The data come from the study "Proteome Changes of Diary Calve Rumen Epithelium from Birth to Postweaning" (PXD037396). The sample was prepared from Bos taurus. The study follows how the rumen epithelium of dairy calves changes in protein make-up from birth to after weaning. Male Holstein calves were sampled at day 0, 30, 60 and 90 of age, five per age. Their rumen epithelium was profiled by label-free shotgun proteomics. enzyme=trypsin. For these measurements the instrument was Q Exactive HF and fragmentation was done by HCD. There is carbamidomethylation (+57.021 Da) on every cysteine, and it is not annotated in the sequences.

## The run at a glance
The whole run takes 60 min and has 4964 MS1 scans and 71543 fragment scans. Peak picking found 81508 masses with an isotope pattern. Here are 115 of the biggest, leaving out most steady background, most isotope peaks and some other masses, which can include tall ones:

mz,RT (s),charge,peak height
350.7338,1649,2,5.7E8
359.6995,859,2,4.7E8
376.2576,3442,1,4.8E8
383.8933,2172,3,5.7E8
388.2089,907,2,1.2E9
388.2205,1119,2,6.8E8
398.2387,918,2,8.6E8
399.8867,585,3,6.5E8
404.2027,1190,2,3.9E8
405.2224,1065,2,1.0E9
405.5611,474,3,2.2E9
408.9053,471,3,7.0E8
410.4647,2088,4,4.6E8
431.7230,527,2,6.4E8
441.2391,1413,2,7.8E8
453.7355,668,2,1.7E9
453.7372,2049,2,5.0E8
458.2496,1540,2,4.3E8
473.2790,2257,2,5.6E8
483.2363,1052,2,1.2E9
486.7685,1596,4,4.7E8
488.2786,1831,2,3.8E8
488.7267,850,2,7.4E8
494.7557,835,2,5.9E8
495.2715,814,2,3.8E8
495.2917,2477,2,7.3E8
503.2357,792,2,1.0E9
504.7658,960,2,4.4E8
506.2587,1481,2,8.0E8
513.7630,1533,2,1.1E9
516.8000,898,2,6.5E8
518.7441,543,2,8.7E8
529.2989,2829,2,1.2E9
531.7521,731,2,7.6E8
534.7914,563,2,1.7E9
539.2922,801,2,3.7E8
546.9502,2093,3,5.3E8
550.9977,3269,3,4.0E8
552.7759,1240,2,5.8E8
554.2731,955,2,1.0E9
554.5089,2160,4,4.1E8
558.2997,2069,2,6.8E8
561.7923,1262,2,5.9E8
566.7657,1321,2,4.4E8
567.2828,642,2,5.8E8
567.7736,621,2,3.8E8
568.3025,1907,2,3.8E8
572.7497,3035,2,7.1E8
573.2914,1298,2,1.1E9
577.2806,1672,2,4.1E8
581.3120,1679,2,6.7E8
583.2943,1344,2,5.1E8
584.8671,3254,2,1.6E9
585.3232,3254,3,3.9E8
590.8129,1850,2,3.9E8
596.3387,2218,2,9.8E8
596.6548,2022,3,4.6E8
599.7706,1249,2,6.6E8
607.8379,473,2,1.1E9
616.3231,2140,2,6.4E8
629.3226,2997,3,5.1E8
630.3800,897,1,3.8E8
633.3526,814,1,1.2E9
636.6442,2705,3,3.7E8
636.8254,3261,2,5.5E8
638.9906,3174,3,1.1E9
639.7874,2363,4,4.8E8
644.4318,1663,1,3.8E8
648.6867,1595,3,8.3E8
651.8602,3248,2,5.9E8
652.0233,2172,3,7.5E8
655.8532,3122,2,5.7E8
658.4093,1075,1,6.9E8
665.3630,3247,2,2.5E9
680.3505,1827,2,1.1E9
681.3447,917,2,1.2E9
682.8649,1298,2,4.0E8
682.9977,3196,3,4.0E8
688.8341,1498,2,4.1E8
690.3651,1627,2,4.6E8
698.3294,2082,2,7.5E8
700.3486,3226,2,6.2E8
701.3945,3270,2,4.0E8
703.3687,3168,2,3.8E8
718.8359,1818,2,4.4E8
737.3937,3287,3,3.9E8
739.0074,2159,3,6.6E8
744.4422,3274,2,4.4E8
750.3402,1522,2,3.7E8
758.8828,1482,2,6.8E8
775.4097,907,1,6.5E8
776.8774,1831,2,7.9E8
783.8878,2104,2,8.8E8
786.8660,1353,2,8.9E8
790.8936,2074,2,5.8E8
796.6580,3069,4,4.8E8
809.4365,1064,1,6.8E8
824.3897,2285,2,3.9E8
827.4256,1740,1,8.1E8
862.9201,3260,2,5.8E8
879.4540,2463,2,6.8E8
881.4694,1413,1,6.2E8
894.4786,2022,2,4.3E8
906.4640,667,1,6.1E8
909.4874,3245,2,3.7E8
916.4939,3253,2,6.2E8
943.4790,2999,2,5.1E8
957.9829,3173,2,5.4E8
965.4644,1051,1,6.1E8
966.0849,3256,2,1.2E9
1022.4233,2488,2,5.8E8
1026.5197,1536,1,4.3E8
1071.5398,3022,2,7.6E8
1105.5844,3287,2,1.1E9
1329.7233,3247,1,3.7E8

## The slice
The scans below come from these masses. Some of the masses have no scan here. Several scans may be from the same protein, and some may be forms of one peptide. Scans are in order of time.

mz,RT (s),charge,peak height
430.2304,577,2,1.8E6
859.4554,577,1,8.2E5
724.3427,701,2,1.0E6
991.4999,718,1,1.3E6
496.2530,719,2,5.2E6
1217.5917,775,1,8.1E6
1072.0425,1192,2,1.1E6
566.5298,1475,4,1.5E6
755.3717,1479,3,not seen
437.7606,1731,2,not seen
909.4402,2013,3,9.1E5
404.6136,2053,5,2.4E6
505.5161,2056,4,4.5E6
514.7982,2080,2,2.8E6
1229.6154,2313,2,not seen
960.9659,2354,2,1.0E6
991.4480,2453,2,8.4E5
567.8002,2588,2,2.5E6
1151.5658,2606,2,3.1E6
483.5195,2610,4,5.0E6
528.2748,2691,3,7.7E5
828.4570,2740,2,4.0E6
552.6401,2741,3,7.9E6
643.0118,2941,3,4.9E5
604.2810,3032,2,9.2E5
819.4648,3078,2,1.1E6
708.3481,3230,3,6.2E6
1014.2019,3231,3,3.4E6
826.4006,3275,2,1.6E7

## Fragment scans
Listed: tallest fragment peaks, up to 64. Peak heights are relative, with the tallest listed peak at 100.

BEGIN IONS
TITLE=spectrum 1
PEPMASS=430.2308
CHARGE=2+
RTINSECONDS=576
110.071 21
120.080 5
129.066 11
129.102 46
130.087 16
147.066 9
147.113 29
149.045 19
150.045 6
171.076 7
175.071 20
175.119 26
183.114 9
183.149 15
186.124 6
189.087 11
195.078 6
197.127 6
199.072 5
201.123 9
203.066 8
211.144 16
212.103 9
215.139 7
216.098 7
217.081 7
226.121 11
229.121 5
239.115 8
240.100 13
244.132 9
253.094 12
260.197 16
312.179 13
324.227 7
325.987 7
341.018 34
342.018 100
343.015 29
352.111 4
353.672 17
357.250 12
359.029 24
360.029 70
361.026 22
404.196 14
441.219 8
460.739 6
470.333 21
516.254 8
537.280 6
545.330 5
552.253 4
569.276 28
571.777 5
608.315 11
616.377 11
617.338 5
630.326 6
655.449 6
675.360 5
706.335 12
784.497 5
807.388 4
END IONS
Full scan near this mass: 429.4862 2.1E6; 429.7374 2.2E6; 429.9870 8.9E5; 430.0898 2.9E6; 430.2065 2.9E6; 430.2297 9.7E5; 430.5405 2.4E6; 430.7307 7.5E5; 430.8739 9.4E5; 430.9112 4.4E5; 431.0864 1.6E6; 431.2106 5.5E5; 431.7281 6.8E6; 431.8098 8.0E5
Top candidate: NEASTPLK
Confidence in the match: probable
From: Bifunctional glutamate/proline--tRNA ligase (EPRS1, A0AAA9TMZ2)
Annotation:
129.102 → y1-H2O
130.087 → y1-NH3
147.113 → y1
216.098 → a2
260.197 → y2
357.250 → y3
545.330 → y5

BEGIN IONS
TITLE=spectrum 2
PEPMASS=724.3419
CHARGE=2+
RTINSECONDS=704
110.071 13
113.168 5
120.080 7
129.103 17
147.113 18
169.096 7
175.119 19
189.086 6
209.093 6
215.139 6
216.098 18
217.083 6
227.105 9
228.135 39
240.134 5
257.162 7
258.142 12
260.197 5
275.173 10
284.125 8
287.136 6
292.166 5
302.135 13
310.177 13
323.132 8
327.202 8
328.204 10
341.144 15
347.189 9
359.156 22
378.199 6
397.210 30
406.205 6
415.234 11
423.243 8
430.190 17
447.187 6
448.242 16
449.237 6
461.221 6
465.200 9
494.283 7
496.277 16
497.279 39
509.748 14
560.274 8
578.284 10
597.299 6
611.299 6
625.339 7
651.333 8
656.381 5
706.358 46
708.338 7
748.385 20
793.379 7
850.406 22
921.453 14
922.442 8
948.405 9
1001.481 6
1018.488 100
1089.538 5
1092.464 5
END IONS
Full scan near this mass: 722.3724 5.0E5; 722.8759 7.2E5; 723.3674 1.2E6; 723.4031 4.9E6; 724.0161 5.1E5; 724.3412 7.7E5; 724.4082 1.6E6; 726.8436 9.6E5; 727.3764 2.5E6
Top candidate: [+42.0106]-TTNAPAGSSAAAGSSR
Confidence in the match: confident
From: Vesicle-associated membrane protein 3 (VAMP3, Q2KJD2)
Annotation:
175.119 → y1
216.098 → internal-AGS
227.105 → b2-H2O
240.134 → internal-APA
287.136 → internal-TNA
341.144 → b3-H2O
359.156 → b3
406.205 → y4
430.190 → b4
461.221 → y11^2
509.748 → y12^2
793.379 → y9
850.406 → y10
1018.488 → y12
1089.538 → y13

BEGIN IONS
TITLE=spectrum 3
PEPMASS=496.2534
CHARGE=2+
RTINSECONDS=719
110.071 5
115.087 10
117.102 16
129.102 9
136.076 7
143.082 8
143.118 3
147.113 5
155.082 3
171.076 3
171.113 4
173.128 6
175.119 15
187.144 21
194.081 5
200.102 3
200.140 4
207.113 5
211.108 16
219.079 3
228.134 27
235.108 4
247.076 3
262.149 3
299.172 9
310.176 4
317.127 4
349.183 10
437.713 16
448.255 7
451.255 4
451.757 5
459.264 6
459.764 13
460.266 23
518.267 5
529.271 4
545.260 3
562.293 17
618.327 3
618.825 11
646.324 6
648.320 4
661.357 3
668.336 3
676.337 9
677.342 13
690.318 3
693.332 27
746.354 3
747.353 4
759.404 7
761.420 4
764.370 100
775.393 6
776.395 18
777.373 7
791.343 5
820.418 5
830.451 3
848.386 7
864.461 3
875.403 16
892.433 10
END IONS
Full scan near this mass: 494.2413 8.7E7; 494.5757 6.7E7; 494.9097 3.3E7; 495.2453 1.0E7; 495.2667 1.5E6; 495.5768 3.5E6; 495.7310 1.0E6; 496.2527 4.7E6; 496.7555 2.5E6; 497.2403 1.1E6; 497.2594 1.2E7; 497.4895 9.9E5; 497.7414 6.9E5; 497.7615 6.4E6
Top candidate: VQAMNVSSR
Confidence in the match: confident
From: EF-hand domain-containing protein D2 (EFHD2, A5D7A0)
Annotation:
175.119 → y1
200.102 → internal-QA
200.140 → a2
211.108 → b2-NH3
228.134 → b2
262.149 → y2
299.172 → b3
317.127 → internal-AMN
349.183 → y3
437.713 → y8-H2O^2
448.255 → y4
545.260 → y5-NH3
562.293 → y5
693.332 → y6
746.354 → y7-H2O
747.353 → y7-NH3
764.370 → y7
875.403 → y8-NH3
892.433 → y8

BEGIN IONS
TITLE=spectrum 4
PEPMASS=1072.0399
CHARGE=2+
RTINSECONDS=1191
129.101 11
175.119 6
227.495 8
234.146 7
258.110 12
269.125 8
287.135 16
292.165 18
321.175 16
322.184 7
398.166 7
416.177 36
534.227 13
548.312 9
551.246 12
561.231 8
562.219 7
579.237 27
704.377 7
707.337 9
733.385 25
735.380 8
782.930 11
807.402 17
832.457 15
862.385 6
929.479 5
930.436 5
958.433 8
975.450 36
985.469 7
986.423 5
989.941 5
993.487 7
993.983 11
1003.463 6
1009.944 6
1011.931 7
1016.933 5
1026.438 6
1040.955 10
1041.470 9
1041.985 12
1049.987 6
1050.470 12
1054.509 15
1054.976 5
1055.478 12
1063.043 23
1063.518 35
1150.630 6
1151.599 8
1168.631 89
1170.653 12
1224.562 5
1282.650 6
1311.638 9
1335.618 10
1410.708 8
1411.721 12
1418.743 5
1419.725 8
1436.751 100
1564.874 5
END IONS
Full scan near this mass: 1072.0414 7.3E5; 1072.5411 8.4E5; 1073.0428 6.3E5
Top candidate: TGQEYKPGNPPAAVGQNISSK
Confidence in the match: confident
From: Bifunctional glutamate/proline--tRNA ligase (EPRS1, A0AAA9TMZ2)
Annotation:
129.101 → y1-H2O
234.146 → y2
258.110 → internal-QE
269.125 → b3-H2O
287.135 → b3
292.165 → internal-YK
321.175 → y3
398.166 → b4-H2O
416.177 → b4
548.312 → y5
551.246 → a5
561.231 → b5-H2O
562.219 → b5-NH3
579.237 → b5
707.337 → b6
733.385 → y7
782.930 → y16^2
832.457 → y8
958.433 → b9-NH3
975.450 → b9
1054.509 → b10-H2O
1055.478 → b10-NH3
1063.043 → prec-H2O^2
1063.518 → prec-NH3^2
1150.630 → y12-H2O
1151.599 → y12-NH3
1168.631 → y12
1282.650 → y13
1311.638 → b13
1410.708 → b14
1411.721 → b14 13C
1418.743 → y15-H2O
1419.725 → y15-NH3
1436.751 → y15
1564.874 → y16

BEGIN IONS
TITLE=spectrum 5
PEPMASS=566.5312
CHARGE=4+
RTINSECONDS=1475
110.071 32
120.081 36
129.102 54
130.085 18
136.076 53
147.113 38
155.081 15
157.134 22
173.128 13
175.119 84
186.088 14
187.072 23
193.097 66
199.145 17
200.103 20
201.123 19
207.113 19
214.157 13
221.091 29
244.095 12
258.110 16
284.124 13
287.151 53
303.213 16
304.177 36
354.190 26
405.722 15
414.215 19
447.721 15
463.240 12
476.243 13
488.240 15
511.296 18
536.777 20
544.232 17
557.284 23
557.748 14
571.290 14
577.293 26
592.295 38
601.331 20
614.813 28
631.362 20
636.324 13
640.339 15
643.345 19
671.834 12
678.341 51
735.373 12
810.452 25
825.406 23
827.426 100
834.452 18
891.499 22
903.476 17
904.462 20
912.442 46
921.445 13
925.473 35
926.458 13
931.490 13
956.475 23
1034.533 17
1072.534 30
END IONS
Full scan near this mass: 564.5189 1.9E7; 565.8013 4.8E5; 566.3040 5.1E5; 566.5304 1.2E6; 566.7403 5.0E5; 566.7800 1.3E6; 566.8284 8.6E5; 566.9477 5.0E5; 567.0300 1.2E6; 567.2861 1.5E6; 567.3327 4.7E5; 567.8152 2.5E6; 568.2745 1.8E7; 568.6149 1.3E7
Top candidate: KKEEGYGEAAQFDGLEHQVK
Confidence in the match: confident
From: protein-arginine deiminase (PADI1, A0AAA9S4I8)
Annotation:
110.071 → immonium H
120.081 → immonium F
129.102 → b2^2
130.085 → y1-NH3
136.076 → immonium Y
147.113 → y1
258.110 → internal-GEA
405.722 → y7^2
463.240 → y8^2
511.296 → y4
536.777 → y9^2
592.295 → y10-NH3^2
636.324 → y11^2
640.339 → y5
671.834 → y12^2
735.373 → b6
810.452 → y7
921.445 → b8
925.473 → y8
1072.534 → y9

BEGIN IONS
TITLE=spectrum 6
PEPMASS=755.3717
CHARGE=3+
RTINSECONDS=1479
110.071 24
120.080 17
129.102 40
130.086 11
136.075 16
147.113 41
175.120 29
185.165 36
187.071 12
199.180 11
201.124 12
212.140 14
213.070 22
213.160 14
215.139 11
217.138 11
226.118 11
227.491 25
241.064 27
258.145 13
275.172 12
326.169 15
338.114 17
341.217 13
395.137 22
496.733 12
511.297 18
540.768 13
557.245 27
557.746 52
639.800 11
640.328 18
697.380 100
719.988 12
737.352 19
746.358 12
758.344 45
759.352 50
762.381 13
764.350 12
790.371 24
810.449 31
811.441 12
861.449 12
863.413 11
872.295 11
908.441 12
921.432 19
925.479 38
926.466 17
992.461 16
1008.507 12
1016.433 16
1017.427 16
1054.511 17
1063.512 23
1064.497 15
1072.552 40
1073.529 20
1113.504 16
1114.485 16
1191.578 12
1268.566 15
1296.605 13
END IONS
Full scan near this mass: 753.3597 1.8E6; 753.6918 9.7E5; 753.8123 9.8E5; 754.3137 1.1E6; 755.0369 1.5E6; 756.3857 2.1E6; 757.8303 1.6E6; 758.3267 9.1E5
Top candidate: KKEEGYGEAAQFDGLEHQVK as its M+1 isotope
Confidence in the match: confident
From: protein-arginine deiminase (PADI1, A0AAA9S4I8)
Annotation:
110.071 → immonium H
120.080 → immonium F
129.102 → b2^2
130.086 → y1-NH3
136.075 → immonium Y
147.113 → y1
258.145 → b4^2
496.733 → b9^2
511.297 → y4
810.449 → y7
908.441 → y8-NH3
921.432 → b8
925.479 → y8
992.461 → b9
1054.511 → y9-H2O
1063.512 → b10
1072.552 → y9
1191.578 → b11

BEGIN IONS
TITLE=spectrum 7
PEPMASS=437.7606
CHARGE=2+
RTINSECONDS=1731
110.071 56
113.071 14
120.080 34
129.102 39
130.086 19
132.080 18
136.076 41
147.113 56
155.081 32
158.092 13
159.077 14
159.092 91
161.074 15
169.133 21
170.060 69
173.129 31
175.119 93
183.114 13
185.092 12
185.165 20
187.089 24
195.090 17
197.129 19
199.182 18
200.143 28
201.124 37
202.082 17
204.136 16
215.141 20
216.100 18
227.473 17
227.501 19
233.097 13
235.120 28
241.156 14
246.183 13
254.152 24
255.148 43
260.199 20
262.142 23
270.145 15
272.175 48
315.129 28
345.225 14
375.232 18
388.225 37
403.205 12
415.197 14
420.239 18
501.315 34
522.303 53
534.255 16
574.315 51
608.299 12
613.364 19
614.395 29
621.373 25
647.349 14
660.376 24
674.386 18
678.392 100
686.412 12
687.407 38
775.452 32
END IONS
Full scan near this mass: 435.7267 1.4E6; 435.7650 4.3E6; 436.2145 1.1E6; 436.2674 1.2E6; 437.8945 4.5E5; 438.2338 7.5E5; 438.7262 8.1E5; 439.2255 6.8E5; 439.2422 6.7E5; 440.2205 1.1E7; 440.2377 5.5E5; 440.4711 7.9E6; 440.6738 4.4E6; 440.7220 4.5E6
Top candidate: VPGVFISR
Confidence in the match: confident
From: PARD6G protein (PARD6G, A5D7L3)
Annotation:
120.080 → immonium F
158.092 → y1-NH3
169.133 → a2
175.119 → y1
197.129 → b2
254.152 → b3
375.232 → y3
388.225 → y7^2
522.303 → y4
613.364 → b6
621.373 → y5
660.376 → y6-H2O
678.392 → y6
775.452 → y7

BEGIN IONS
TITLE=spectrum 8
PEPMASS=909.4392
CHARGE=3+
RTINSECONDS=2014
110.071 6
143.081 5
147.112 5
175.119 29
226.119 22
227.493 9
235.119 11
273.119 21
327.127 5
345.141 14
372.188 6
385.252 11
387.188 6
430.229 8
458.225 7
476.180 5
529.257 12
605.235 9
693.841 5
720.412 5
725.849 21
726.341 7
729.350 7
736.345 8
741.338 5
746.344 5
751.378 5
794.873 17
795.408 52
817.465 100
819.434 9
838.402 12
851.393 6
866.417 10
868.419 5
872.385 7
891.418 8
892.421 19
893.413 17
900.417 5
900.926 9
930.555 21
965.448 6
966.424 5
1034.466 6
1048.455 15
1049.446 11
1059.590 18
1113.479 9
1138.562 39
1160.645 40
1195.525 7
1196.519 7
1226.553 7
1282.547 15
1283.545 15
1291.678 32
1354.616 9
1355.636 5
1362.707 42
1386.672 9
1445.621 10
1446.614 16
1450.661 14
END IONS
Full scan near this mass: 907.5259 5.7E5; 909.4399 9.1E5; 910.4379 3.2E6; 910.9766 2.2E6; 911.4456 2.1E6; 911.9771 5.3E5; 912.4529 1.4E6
Top candidate: RVPVSQPGMADPHQLFDDTSSAQSR
Confidence in the match: probable
From: Protein YIF1 (YIF1B, A0A3Q1MRZ8)
Annotation:
110.071 → immonium H
175.119 → y1
736.345 → y7
746.344 → y13^2
794.873 → y14^2
851.393 → y8
966.424 → y9
1113.479 → y10
1138.562 → b11
1226.553 → y11
1354.616 → y12
1355.636 → b13-NH3

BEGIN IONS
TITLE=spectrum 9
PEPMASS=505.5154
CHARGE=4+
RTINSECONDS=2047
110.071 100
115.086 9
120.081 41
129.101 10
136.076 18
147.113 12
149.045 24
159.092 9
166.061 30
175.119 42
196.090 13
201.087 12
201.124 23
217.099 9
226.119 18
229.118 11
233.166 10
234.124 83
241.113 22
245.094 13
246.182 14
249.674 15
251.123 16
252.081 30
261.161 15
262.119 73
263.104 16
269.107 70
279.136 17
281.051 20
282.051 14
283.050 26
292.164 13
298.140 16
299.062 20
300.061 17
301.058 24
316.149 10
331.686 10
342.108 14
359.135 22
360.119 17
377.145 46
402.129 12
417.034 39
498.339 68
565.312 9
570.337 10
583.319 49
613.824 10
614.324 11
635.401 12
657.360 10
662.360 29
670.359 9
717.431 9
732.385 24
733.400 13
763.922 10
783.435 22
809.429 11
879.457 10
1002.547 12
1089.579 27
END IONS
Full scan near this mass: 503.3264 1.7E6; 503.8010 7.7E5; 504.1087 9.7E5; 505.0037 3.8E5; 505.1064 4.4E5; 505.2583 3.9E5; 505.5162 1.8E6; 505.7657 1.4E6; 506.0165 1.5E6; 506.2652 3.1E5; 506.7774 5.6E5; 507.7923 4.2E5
Top candidate: MHPQSVLHSGYFHPLLR
Confidence in the match: confident
From: Delta-aminolevulinic acid dehydratase (ALAD, Q58DK5)
Annotation:
110.071 → immonium H
120.081 → immonium F
136.076 → immonium Y
175.119 → y1
241.113 → a2
249.674 → y4^2
269.107 → b2
498.339 → y4
613.824 → y10^2
614.324 → y10^2 13C
635.401 → y5
662.360 → internal-PQSVLH
670.359 → y11^2
1002.547 → y8
1089.579 → y9

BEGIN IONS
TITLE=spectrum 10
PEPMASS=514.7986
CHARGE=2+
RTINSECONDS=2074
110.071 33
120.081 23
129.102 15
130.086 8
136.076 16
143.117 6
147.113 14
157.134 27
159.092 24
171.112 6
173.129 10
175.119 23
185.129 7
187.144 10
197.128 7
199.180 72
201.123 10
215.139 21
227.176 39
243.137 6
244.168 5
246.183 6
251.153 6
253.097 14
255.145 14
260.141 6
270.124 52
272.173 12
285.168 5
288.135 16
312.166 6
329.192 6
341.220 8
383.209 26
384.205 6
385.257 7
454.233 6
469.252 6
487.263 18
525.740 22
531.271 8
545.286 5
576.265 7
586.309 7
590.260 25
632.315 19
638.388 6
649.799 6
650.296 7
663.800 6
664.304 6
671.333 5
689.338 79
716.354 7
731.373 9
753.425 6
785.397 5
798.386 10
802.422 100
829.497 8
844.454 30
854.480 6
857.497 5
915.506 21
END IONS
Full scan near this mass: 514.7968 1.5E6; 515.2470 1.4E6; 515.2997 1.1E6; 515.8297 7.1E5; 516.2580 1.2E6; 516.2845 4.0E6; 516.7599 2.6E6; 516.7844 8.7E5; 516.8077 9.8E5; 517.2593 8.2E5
Top candidate: ILIGSCLPR
Confidence in the match: confident
From: protein-arginine deiminase (PADI1, A0AAA9S4I8)
Annotation:
175.119 → y1
199.180 → a2
227.176 → b2
255.145 → y2-NH3
272.173 → y2
385.257 → y3
545.286 → y4
632.315 → y5
671.333 → y6-H2O
689.338 → y6
785.397 → y7-NH3
802.422 → y7
854.480 → b8
915.506 → y8

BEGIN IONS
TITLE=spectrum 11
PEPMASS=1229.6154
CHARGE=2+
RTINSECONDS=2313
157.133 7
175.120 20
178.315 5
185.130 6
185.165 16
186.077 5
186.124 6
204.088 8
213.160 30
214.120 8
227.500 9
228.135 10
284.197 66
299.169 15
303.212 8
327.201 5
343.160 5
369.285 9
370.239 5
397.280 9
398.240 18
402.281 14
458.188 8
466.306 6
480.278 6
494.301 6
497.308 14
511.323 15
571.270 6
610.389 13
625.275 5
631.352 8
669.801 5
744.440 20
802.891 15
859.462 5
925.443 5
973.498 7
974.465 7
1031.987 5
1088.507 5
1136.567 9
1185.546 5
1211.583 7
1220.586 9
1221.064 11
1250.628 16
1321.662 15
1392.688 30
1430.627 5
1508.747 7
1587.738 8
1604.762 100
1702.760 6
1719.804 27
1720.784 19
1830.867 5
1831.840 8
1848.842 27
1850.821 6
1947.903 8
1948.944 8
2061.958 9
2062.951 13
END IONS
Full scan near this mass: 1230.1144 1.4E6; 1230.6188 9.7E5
Top candidate: VIAINVEDPDAANYNDINDVKR
Confidence in the match: confident
From: Inorganic pyrophosphatase (PPA1, P37980)
Annotation:
157.133 → internal-IA-CO
175.120 → y1
185.130 → internal-IA
185.165 → a2
186.124 → internal-NV-CO
213.160 → b2
214.120 → internal-NV
228.135 → internal-IN
284.197 → b3
299.169 → internal-AIN
303.212 → y2
327.201 → internal-INV
343.160 → internal-NVE
369.285 → a4
397.280 → b4
398.240 → internal-AINV
402.281 → y3
458.188 → internal-NVED
494.301 → b5-NH3
511.323 → b5
610.389 → b6
631.352 → y5
744.440 → y6
802.891 → y14^2
859.462 → y7
973.498 → y8
974.465 → y17^2
1136.567 → y9
1220.586 → prec-H2O^2
1250.628 → y10
1321.662 → y11
1392.688 → y12
1587.738 → y14-NH3
1604.762 → y14
1702.760 → y15-NH3
1719.804 → y15
1831.840 → y16-NH3
1848.842 → y16
1947.903 → y17
2061.958 → y18
2062.951 → y18 13C

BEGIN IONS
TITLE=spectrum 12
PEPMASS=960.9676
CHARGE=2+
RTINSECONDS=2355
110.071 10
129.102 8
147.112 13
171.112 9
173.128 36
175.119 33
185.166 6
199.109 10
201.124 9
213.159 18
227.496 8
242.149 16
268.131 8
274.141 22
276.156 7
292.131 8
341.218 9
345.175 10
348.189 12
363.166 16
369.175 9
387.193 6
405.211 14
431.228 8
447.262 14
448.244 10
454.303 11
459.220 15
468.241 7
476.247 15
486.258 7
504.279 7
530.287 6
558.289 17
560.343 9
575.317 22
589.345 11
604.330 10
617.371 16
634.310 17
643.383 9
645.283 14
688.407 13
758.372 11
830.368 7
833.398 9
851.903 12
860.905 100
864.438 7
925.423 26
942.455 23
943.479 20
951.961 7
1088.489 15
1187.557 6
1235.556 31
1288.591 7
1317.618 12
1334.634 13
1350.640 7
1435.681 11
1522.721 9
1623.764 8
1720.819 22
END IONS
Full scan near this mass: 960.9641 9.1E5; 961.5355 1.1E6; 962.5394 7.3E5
Top candidate: SIPTSTVFYPSDGVATEK + a sodium ion in place of a proton (+21.982 Da) (site open)
Confidence in the match: probable
From: a variant or close relative of Transketolase (TKT, Q6B855)
Annotation:
129.102 → y1-H2O
147.112 → y1
171.112 → internal-VA
173.128 → a2
199.109 → internal-PT
201.124 → b2
276.156 → y2
448.244 → y4
468.241 → b5-H2O
486.258 → b5
530.287 → y5-NH3
604.330 → y6
851.903 → y16-H2O^2
860.905 → y16^2
925.423 → y9
951.961 → prec-H2O^2
1088.489 → y10
1235.556 → y11
1317.618 → b12
1334.634 → y12
1435.681 → y13
1522.721 → y14
1623.764 → y15
1720.819 → y16

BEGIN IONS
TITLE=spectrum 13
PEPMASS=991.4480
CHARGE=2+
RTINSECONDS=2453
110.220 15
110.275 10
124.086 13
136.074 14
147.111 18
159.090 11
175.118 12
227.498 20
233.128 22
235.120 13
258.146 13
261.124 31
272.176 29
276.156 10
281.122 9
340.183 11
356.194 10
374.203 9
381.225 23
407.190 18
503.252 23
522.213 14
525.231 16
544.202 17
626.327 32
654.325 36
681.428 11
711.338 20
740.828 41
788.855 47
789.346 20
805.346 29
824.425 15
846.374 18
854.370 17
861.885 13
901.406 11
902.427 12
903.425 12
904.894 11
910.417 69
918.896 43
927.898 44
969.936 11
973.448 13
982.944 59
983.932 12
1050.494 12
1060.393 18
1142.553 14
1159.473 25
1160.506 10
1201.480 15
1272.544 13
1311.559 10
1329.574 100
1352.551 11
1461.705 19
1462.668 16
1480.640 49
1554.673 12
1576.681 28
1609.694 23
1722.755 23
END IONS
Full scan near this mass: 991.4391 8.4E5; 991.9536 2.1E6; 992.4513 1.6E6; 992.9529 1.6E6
Top candidate: PMNCPGHCLMFAHRPR as its M+1 isotope
Confidence in the match: unlikely
Alternatives: WIQDEMEFGYTEAPHK as its M+1 isotope (unlikely)
Annotation (first sequence):
175.118 → y1
272.176 → y2
654.325 → y10-NH3^2
846.374 → b14-H2O^2
1461.705 → y12-NH3

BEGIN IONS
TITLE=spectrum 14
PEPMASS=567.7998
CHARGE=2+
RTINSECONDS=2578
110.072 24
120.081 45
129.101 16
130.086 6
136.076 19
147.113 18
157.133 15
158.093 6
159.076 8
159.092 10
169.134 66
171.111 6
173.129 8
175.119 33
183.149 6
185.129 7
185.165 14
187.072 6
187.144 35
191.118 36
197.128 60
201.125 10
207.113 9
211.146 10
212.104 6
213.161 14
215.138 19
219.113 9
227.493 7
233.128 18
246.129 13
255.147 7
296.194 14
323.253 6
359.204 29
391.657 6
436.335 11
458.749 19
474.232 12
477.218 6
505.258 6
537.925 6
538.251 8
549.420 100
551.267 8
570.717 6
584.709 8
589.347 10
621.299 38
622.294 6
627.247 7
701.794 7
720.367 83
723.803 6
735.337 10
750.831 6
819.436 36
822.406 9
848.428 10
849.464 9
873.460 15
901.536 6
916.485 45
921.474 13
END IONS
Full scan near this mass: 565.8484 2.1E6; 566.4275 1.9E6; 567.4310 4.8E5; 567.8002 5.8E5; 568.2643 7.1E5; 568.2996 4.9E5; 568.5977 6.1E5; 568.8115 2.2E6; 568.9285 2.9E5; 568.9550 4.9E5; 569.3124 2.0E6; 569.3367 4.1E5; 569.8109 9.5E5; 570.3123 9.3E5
Top candidate: AFPVVFDSPR
Confidence in the match: confident
From: protein-arginine deiminase (PADI1, A0AAA9S4I8)
Annotation:
120.081 → immonium F
158.093 → y1-NH3
175.119 → y1
191.118 → a2
219.113 → b2
255.147 → y2-NH3
296.194 → internal-PVV
359.204 → y3
458.749 → y8^2
474.232 → y4
621.299 → y5
720.367 → y6
819.436 → y7
916.485 → y8

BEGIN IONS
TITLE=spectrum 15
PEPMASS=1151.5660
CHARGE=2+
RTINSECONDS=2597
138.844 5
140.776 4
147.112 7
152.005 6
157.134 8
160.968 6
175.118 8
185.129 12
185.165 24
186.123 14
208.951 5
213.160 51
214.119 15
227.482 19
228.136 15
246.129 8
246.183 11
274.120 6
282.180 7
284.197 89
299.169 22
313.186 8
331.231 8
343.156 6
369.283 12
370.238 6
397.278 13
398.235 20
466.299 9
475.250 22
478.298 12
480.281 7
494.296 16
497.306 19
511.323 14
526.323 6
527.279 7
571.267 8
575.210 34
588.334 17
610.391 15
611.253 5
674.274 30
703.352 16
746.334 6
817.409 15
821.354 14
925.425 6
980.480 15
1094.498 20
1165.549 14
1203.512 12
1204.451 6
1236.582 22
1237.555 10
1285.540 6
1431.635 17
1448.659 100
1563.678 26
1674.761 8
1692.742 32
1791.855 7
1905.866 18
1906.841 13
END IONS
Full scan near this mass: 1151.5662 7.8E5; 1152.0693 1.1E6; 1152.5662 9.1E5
Relative to scan 11, this peptide measures about 156.10 Da lighter. Recurring here: that scan's b2, b3, b4, b5 and b6. Moved by the same mass: that scan's y2 to 147.112 (y1 here), y3 to 246.183 (y2 here), y5 to 475.250 (y4 here), y6 to 588.334 (y5 here), y7 to 703.352 (y6 here).
Top candidate: VIAINVEDPDAANYNDINDVK
Confidence in the match: confident
From: Inorganic pyrophosphatase (PPA1, P37980)
Annotation:
147.112 → y1
157.134 → internal-IA-CO
185.129 → internal-IA
185.165 → a2
186.123 → internal-NV-CO
213.160 → b2
214.119 → internal-NV
228.136 → internal-IN
246.183 → y2
284.197 → b3
299.169 → internal-AIN
369.283 → a4
397.278 → b4
475.250 → y4
494.296 → b5-NH3
511.323 → b5
588.334 → y5
610.391 → b6
703.352 → y6
817.409 → y7
980.480 → y8
1094.498 → y9
1165.549 → y10
1236.582 → y11
1431.635 → y13-NH3
1448.659 → y13
1563.678 → y14
1692.742 → y15
1905.866 → y17

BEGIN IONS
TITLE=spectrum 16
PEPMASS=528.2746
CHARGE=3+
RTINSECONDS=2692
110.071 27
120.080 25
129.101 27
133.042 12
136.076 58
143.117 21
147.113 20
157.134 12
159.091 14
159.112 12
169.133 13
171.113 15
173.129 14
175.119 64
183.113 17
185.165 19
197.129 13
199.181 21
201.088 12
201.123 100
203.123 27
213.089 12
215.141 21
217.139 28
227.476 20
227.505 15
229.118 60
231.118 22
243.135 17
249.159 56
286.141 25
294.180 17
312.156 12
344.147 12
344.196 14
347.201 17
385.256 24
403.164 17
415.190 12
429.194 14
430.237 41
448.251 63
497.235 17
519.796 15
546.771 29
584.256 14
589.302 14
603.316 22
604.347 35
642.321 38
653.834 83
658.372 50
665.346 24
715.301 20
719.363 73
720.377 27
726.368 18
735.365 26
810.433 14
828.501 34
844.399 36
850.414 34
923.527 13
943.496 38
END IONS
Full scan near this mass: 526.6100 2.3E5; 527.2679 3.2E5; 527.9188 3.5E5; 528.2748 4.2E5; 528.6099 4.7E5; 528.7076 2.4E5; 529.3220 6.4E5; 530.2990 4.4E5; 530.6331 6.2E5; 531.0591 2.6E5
Top candidate: LYTLVLTDPDAPSR and a sodium ion in place of a proton (+21.982 Da), position not fixed by the fragments
Confidence in the match: probable
From: Phosphatidylethanolamine-binding protein 1 (PEBP1, P13696)
Annotation:
136.076 → immonium Y
175.119 → y1
249.159 → a2
430.237 → y4
497.235 → y9^2
546.771 → y10^2
603.316 → y11^2
642.321 → y6
653.834 → y12^2
726.368 → y13-H2O^2
735.365 → y13^2

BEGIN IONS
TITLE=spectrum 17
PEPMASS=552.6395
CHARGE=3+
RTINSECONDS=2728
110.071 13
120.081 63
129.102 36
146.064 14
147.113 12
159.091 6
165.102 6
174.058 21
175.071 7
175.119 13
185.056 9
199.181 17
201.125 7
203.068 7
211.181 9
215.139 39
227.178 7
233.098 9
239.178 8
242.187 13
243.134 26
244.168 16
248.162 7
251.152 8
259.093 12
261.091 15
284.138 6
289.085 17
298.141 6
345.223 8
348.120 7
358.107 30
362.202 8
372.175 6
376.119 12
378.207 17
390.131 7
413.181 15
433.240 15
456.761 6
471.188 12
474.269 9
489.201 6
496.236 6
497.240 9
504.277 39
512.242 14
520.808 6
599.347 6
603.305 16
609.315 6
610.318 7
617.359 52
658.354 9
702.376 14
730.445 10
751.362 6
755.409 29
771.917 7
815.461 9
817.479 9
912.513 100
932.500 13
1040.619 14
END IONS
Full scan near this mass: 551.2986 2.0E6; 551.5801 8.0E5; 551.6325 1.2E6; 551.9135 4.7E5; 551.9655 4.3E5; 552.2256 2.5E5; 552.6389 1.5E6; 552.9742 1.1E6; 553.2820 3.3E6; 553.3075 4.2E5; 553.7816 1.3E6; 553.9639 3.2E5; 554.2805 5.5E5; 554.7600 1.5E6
Top candidate: LEEMLKPLVEEGLR
Confidence in the match: confident
From: Delta-aminolevulinic acid dehydratase (ALAD, Q58DK5)
Annotation:
175.119 → y1
215.139 → a2
243.134 → b2
345.223 → y3
372.175 → b3
390.131 → internal-EEM
456.761 → y8^2
474.269 → y4
520.808 → y9^2
603.305 → y5
702.376 → y6
771.917 → y13^2
815.461 → y7
912.513 → y8
1040.619 → y9

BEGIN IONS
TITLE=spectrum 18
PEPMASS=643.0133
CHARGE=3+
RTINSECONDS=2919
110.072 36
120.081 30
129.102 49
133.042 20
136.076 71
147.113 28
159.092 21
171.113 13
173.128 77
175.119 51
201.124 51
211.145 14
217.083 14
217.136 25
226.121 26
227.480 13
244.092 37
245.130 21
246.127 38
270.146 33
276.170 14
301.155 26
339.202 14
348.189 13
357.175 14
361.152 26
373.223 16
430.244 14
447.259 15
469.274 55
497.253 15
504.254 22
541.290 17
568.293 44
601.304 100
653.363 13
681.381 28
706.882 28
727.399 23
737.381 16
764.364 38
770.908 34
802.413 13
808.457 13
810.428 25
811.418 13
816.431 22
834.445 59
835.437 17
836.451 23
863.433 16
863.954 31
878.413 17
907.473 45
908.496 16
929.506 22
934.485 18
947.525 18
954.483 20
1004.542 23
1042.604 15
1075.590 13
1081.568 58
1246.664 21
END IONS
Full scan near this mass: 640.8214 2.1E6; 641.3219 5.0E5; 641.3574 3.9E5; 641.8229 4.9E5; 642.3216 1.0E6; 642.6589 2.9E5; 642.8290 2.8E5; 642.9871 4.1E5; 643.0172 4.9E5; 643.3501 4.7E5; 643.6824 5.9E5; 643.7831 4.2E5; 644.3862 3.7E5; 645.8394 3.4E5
Top candidate: SLCIPFKPLCELPPGAK
Confidence in the match: probable
From: Bifunctional glutamate/proline--tRNA ligase (EPRS1, A0AAA9TMZ2)
Annotation:
120.081 → immonium F
129.102 → y1-H2O
133.042 → immonium C(cam)
147.113 → y1
173.128 → a2
201.124 → b2
226.121 → internal-PGA
361.152 → b3
373.223 → internal-PFK
469.274 → y5
541.290 → y10^2
727.399 → y13^2
863.954 → y15^2
1081.568 → y10

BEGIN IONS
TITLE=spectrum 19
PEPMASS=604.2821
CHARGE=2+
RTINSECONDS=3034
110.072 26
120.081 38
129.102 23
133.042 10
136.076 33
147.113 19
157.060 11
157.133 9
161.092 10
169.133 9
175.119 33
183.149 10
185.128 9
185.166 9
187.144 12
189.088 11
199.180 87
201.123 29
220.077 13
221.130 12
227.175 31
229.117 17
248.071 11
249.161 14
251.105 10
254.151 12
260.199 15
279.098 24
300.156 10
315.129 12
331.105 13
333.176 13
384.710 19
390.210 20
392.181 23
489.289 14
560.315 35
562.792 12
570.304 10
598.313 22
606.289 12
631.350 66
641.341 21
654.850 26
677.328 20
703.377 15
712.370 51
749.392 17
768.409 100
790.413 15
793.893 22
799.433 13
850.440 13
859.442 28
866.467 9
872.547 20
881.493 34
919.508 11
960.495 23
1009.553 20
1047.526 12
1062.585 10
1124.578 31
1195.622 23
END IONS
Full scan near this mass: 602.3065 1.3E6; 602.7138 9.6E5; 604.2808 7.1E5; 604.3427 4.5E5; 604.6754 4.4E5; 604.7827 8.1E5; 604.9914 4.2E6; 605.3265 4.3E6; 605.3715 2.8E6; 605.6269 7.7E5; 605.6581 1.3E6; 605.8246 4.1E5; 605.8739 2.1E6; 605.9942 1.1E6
Top candidate: CSTFAAFFTR
Confidence in the match: confident
From: Transketolase (TKT, Q6B855)
Annotation:
120.081 → immonium F
133.042 → a1
175.119 → y1
220.077 → a2
248.071 → b2
331.105 → b3-H2O
570.304 → y4
641.341 → y5
859.442 → y7
960.495 → y8
1047.526 → y9

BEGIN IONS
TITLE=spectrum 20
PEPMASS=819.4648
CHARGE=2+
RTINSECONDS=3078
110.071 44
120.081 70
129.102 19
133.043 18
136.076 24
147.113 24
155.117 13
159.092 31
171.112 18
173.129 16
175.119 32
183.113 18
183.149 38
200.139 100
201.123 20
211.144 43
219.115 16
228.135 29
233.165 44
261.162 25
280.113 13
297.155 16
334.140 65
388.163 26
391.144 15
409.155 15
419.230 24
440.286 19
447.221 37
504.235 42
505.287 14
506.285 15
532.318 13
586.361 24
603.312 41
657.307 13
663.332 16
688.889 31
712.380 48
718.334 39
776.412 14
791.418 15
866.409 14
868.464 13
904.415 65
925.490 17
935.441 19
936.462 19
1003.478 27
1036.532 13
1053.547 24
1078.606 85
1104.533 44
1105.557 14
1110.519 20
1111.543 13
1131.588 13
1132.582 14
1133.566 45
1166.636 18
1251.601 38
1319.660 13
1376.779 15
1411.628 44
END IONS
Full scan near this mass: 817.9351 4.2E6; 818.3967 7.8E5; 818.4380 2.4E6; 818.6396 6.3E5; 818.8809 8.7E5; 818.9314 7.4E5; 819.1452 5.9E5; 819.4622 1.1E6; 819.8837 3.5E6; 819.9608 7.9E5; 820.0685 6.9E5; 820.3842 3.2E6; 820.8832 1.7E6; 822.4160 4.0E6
Top candidate: FADLIPIGVPHMVTK
Confidence in the match: probable
From: Cytochrome P450 family 2 subfamily B member 6 (CYP2B6, A0A3Q1MU42)
Annotation:
110.071 → immonium H
120.081 → immonium F
129.102 → y1-H2O
147.113 → y1
219.115 → b2
334.140 → b3
419.230 → a4
447.221 → b4
712.380 → y6
868.464 → y8
1078.606 → y10
Apparently also in the isolation window: NICFTVWDVGGQDK, 2+, precursor 819.88. Ions: b2 228.135, b3 388.163, y6 603.312, y7 718.334, y8 904.415, y9 1003.478, y10 1104.533, y11 1251.601, y12 1411.628

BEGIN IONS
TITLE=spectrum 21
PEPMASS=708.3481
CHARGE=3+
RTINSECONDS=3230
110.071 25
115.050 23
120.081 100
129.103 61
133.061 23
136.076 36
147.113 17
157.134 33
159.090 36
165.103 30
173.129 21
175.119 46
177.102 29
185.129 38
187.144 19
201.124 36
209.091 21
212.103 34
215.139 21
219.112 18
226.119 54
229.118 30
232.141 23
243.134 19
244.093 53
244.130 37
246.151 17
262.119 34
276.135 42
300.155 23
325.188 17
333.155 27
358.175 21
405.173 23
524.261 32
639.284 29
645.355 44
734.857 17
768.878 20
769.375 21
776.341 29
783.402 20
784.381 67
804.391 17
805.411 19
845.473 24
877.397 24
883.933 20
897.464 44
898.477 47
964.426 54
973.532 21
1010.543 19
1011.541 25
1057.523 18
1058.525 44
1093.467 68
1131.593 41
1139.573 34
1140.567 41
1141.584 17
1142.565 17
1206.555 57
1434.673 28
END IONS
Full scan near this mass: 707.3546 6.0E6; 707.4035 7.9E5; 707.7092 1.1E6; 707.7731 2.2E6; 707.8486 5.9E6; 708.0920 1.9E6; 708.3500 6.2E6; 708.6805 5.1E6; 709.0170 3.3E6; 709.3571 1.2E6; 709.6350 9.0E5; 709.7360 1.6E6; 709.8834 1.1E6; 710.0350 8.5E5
Top candidate: DKNFAIDIIESTHDYWR
Confidence in the match: confident
From: Inorganic pyrophosphatase (PPA1, P37980)
Annotation:
110.071 → immonium H
120.081 → immonium F
136.076 → immonium Y
159.090 → immonium W
175.119 → y1
226.119 → b2-H2O
244.130 → b2
300.155 → internal-AID
333.155 → internal-NFA
358.175 → b3
524.261 → y3
639.284 → y4
776.341 → y5
804.391 → b7
877.397 → y6
964.426 → y7
1093.467 → y8
1141.584 → b10-H2O
1142.565 → b10-NH3
1206.555 → y9
1434.673 → y11

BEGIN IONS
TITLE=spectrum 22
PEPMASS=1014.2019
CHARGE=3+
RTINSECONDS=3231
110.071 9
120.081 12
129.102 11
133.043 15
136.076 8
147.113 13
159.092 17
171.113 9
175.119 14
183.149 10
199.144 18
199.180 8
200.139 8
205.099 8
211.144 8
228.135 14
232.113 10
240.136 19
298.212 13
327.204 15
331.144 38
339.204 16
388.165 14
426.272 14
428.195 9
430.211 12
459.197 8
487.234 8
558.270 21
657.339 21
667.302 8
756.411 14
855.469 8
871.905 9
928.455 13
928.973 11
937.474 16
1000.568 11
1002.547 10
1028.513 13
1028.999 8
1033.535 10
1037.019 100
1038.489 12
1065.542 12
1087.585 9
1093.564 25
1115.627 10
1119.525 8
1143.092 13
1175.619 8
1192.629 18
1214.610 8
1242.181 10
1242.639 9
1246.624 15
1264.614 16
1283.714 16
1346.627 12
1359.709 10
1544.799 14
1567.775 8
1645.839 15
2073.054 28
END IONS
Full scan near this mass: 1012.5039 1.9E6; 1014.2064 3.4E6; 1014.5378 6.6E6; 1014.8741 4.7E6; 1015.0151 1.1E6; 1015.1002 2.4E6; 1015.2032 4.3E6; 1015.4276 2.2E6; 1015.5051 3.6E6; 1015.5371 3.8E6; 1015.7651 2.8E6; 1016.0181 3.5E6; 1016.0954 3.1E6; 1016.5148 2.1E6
Top candidate: VACVQVVVIPCGITNALSEEDRDALLAK
Confidence in the match: probable
From: Bifunctional glutamate/proline--tRNA ligase (EPRS1, A0AAA9TMZ2)
Annotation:
129.102 → y1-H2O
133.043 → immonium C(cam)
147.113 → y1
171.113 → b2
183.149 → internal-IP-CO
199.144 → internal-VV
200.139 → y2-H2O
211.144 → internal-IP
228.135 → internal-VQ
298.212 → internal-VVV
327.204 → internal-VQV
331.144 → b3
388.165 → internal-CVQ
426.272 → internal-VQVV
428.195 → internal-IPCG
430.211 → b4
487.234 → internal-CVQV
558.270 → b5
657.339 → b6
756.411 → b7
855.469 → b8
1028.513 → y19-NH3^2
1037.019 → y19^2
1093.564 → y20^2
1143.092 → y21^2
1192.629 → y22^2
1246.624 → y11
1359.709 → y12
1544.799 → y14
1645.839 → y15
2073.054 → y19

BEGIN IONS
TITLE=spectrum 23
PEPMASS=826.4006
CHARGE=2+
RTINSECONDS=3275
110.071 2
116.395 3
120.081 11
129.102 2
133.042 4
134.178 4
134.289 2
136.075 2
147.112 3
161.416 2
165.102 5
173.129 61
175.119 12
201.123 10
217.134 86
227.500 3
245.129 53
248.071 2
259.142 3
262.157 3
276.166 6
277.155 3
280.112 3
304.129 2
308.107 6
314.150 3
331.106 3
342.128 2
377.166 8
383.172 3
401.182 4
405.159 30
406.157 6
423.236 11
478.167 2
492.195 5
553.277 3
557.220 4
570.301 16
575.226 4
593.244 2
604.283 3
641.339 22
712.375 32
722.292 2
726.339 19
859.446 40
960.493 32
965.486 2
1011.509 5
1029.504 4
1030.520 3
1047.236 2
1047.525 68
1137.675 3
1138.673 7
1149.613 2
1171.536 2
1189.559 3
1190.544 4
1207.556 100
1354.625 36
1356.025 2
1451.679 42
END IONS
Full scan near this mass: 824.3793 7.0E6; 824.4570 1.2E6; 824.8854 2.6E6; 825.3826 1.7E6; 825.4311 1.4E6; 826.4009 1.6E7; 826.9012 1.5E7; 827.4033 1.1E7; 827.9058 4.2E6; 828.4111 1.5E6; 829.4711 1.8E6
Compared with scan 19, the neutral mass is about 444.24 Da heavier. Shared peaks include that scan's y1, y4, y5, y7, y8 and y9.
Top candidate: TVPFCSTFAAFFTR
Confidence in the match: confident
From: Transketolase (TKT, Q6B855)
Annotation:
120.081 → immonium F
133.042 → immonium C(cam)
173.129 → a2
175.119 → y1
201.123 → b2
217.134 → internal-PF-CO
245.129 → internal-PF
248.071 → internal-CS
259.142 → y2-NH3
276.166 → y2
280.112 → internal-FC-CO
308.107 → internal-FC
405.159 → internal-PFC
423.236 → y3
492.195 → internal-PFCS
553.277 → y4-NH3
570.301 → y4
604.283 → y10^2
641.339 → y5
712.375 → y6
726.339 → y12^2
859.446 → y7
960.493 → y8
1047.525 → y9
1207.556 → y10
1354.625 → y11
1451.679 → y12

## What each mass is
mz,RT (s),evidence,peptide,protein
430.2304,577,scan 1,NEASTPLK,EPRS1
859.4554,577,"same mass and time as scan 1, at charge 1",NEASTPLK,EPRS1
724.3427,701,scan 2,[+42.0106]-TTNAPAGSSAAAGSSR,VAMP3
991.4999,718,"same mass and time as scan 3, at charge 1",VQAMNVSSR,EFHD2
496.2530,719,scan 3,VQAMNVSSR,EFHD2
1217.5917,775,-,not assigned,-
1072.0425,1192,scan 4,TGQEYKPGNPPAAVGQNISSK,EPRS1
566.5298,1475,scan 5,KKEEGYGEAAQFDGLEHQVK,PADI1
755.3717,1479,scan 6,KKEEGYGEAAQFDGLEHQVK as its M+1 isotope,PADI1
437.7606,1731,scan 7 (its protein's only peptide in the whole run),VPGVFISR,PARD6G (rests on one peptide)
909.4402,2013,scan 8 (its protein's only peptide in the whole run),RVPVSQPGMADPHQLFDDTSSAQSR,YIF1B (rests on one peptide)
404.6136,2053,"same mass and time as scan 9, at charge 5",MHPQSVLHSGYFHPLLR,ALAD
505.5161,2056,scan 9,MHPQSVLHSGYFHPLLR,ALAD
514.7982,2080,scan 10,ILIGSCLPR,PADI1
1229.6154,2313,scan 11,VIAINVEDPDAANYNDINDVKR,PPA1
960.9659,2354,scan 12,"SIPTSTVFYPSDGVATEK, carrying a sodium ion in place of a proton (+21.982 Da) at an undetermined site",a variant or close relative of TKT
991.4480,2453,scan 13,PMNCPGHCLMFAHRPR as its M+1 isotope (only a guess),-
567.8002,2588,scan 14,AFPVVFDSPR,PADI1
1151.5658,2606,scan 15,VIAINVEDPDAANYNDINDVK,PPA1
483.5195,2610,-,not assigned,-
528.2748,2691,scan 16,LYTLVLTDPDAPSR + a sodium ion in place of a proton (+21.982 Da) (site open),PEBP1
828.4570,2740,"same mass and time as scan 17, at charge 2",LEEMLKPLVEEGLR,ALAD
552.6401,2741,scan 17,LEEMLKPLVEEGLR,ALAD
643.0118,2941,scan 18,SLCIPFKPLCELPPGAK,EPRS1
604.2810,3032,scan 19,CSTFAAFFTR,TKT
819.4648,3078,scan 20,FADLIPIGVPHMVTK,CYP2B6
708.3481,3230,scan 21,DKNFAIDIIESTHDYWR,PPA1
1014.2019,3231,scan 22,VACVQVVVIPCGITNALSEEDRDALLAK,EPRS1
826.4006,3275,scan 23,TVPFCSTFAAFFTR,TKT

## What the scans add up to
- Scans 1, 4, 18 and 22: 4 peptides of Bifunctional glutamate/proline--tRNA ligase (EPRS1, A0AAA9TMZ2). These scans cover residues 733-740, 801-821, 1305-1332 and 1484-1500 of its 1518 residues.
- Scans 5, 6, 10 and 14: 3 peptides of protein-arginine deiminase (PADI1, A0AAA9S4I8). These scans cover residues 408-417, 473-481 and 548-567 of its 706 residues.
- Scans 9 and 17: 2 peptides of Delta-aminolevulinic acid dehydratase (ALAD, Q58DK5). These scans cover residues 1-17 and 61-74 of its 329 residues.
- Scans 11, 15 and 21: 3 peptides of Inorganic pyrophosphatase (PPA1, P37980). These scans cover residues 156-177 and 212-228 of its 289 residues.
- Scans 12, 19 and 23: 3 peptides of Transketolase (TKT, Q6B855) or of its close relatives.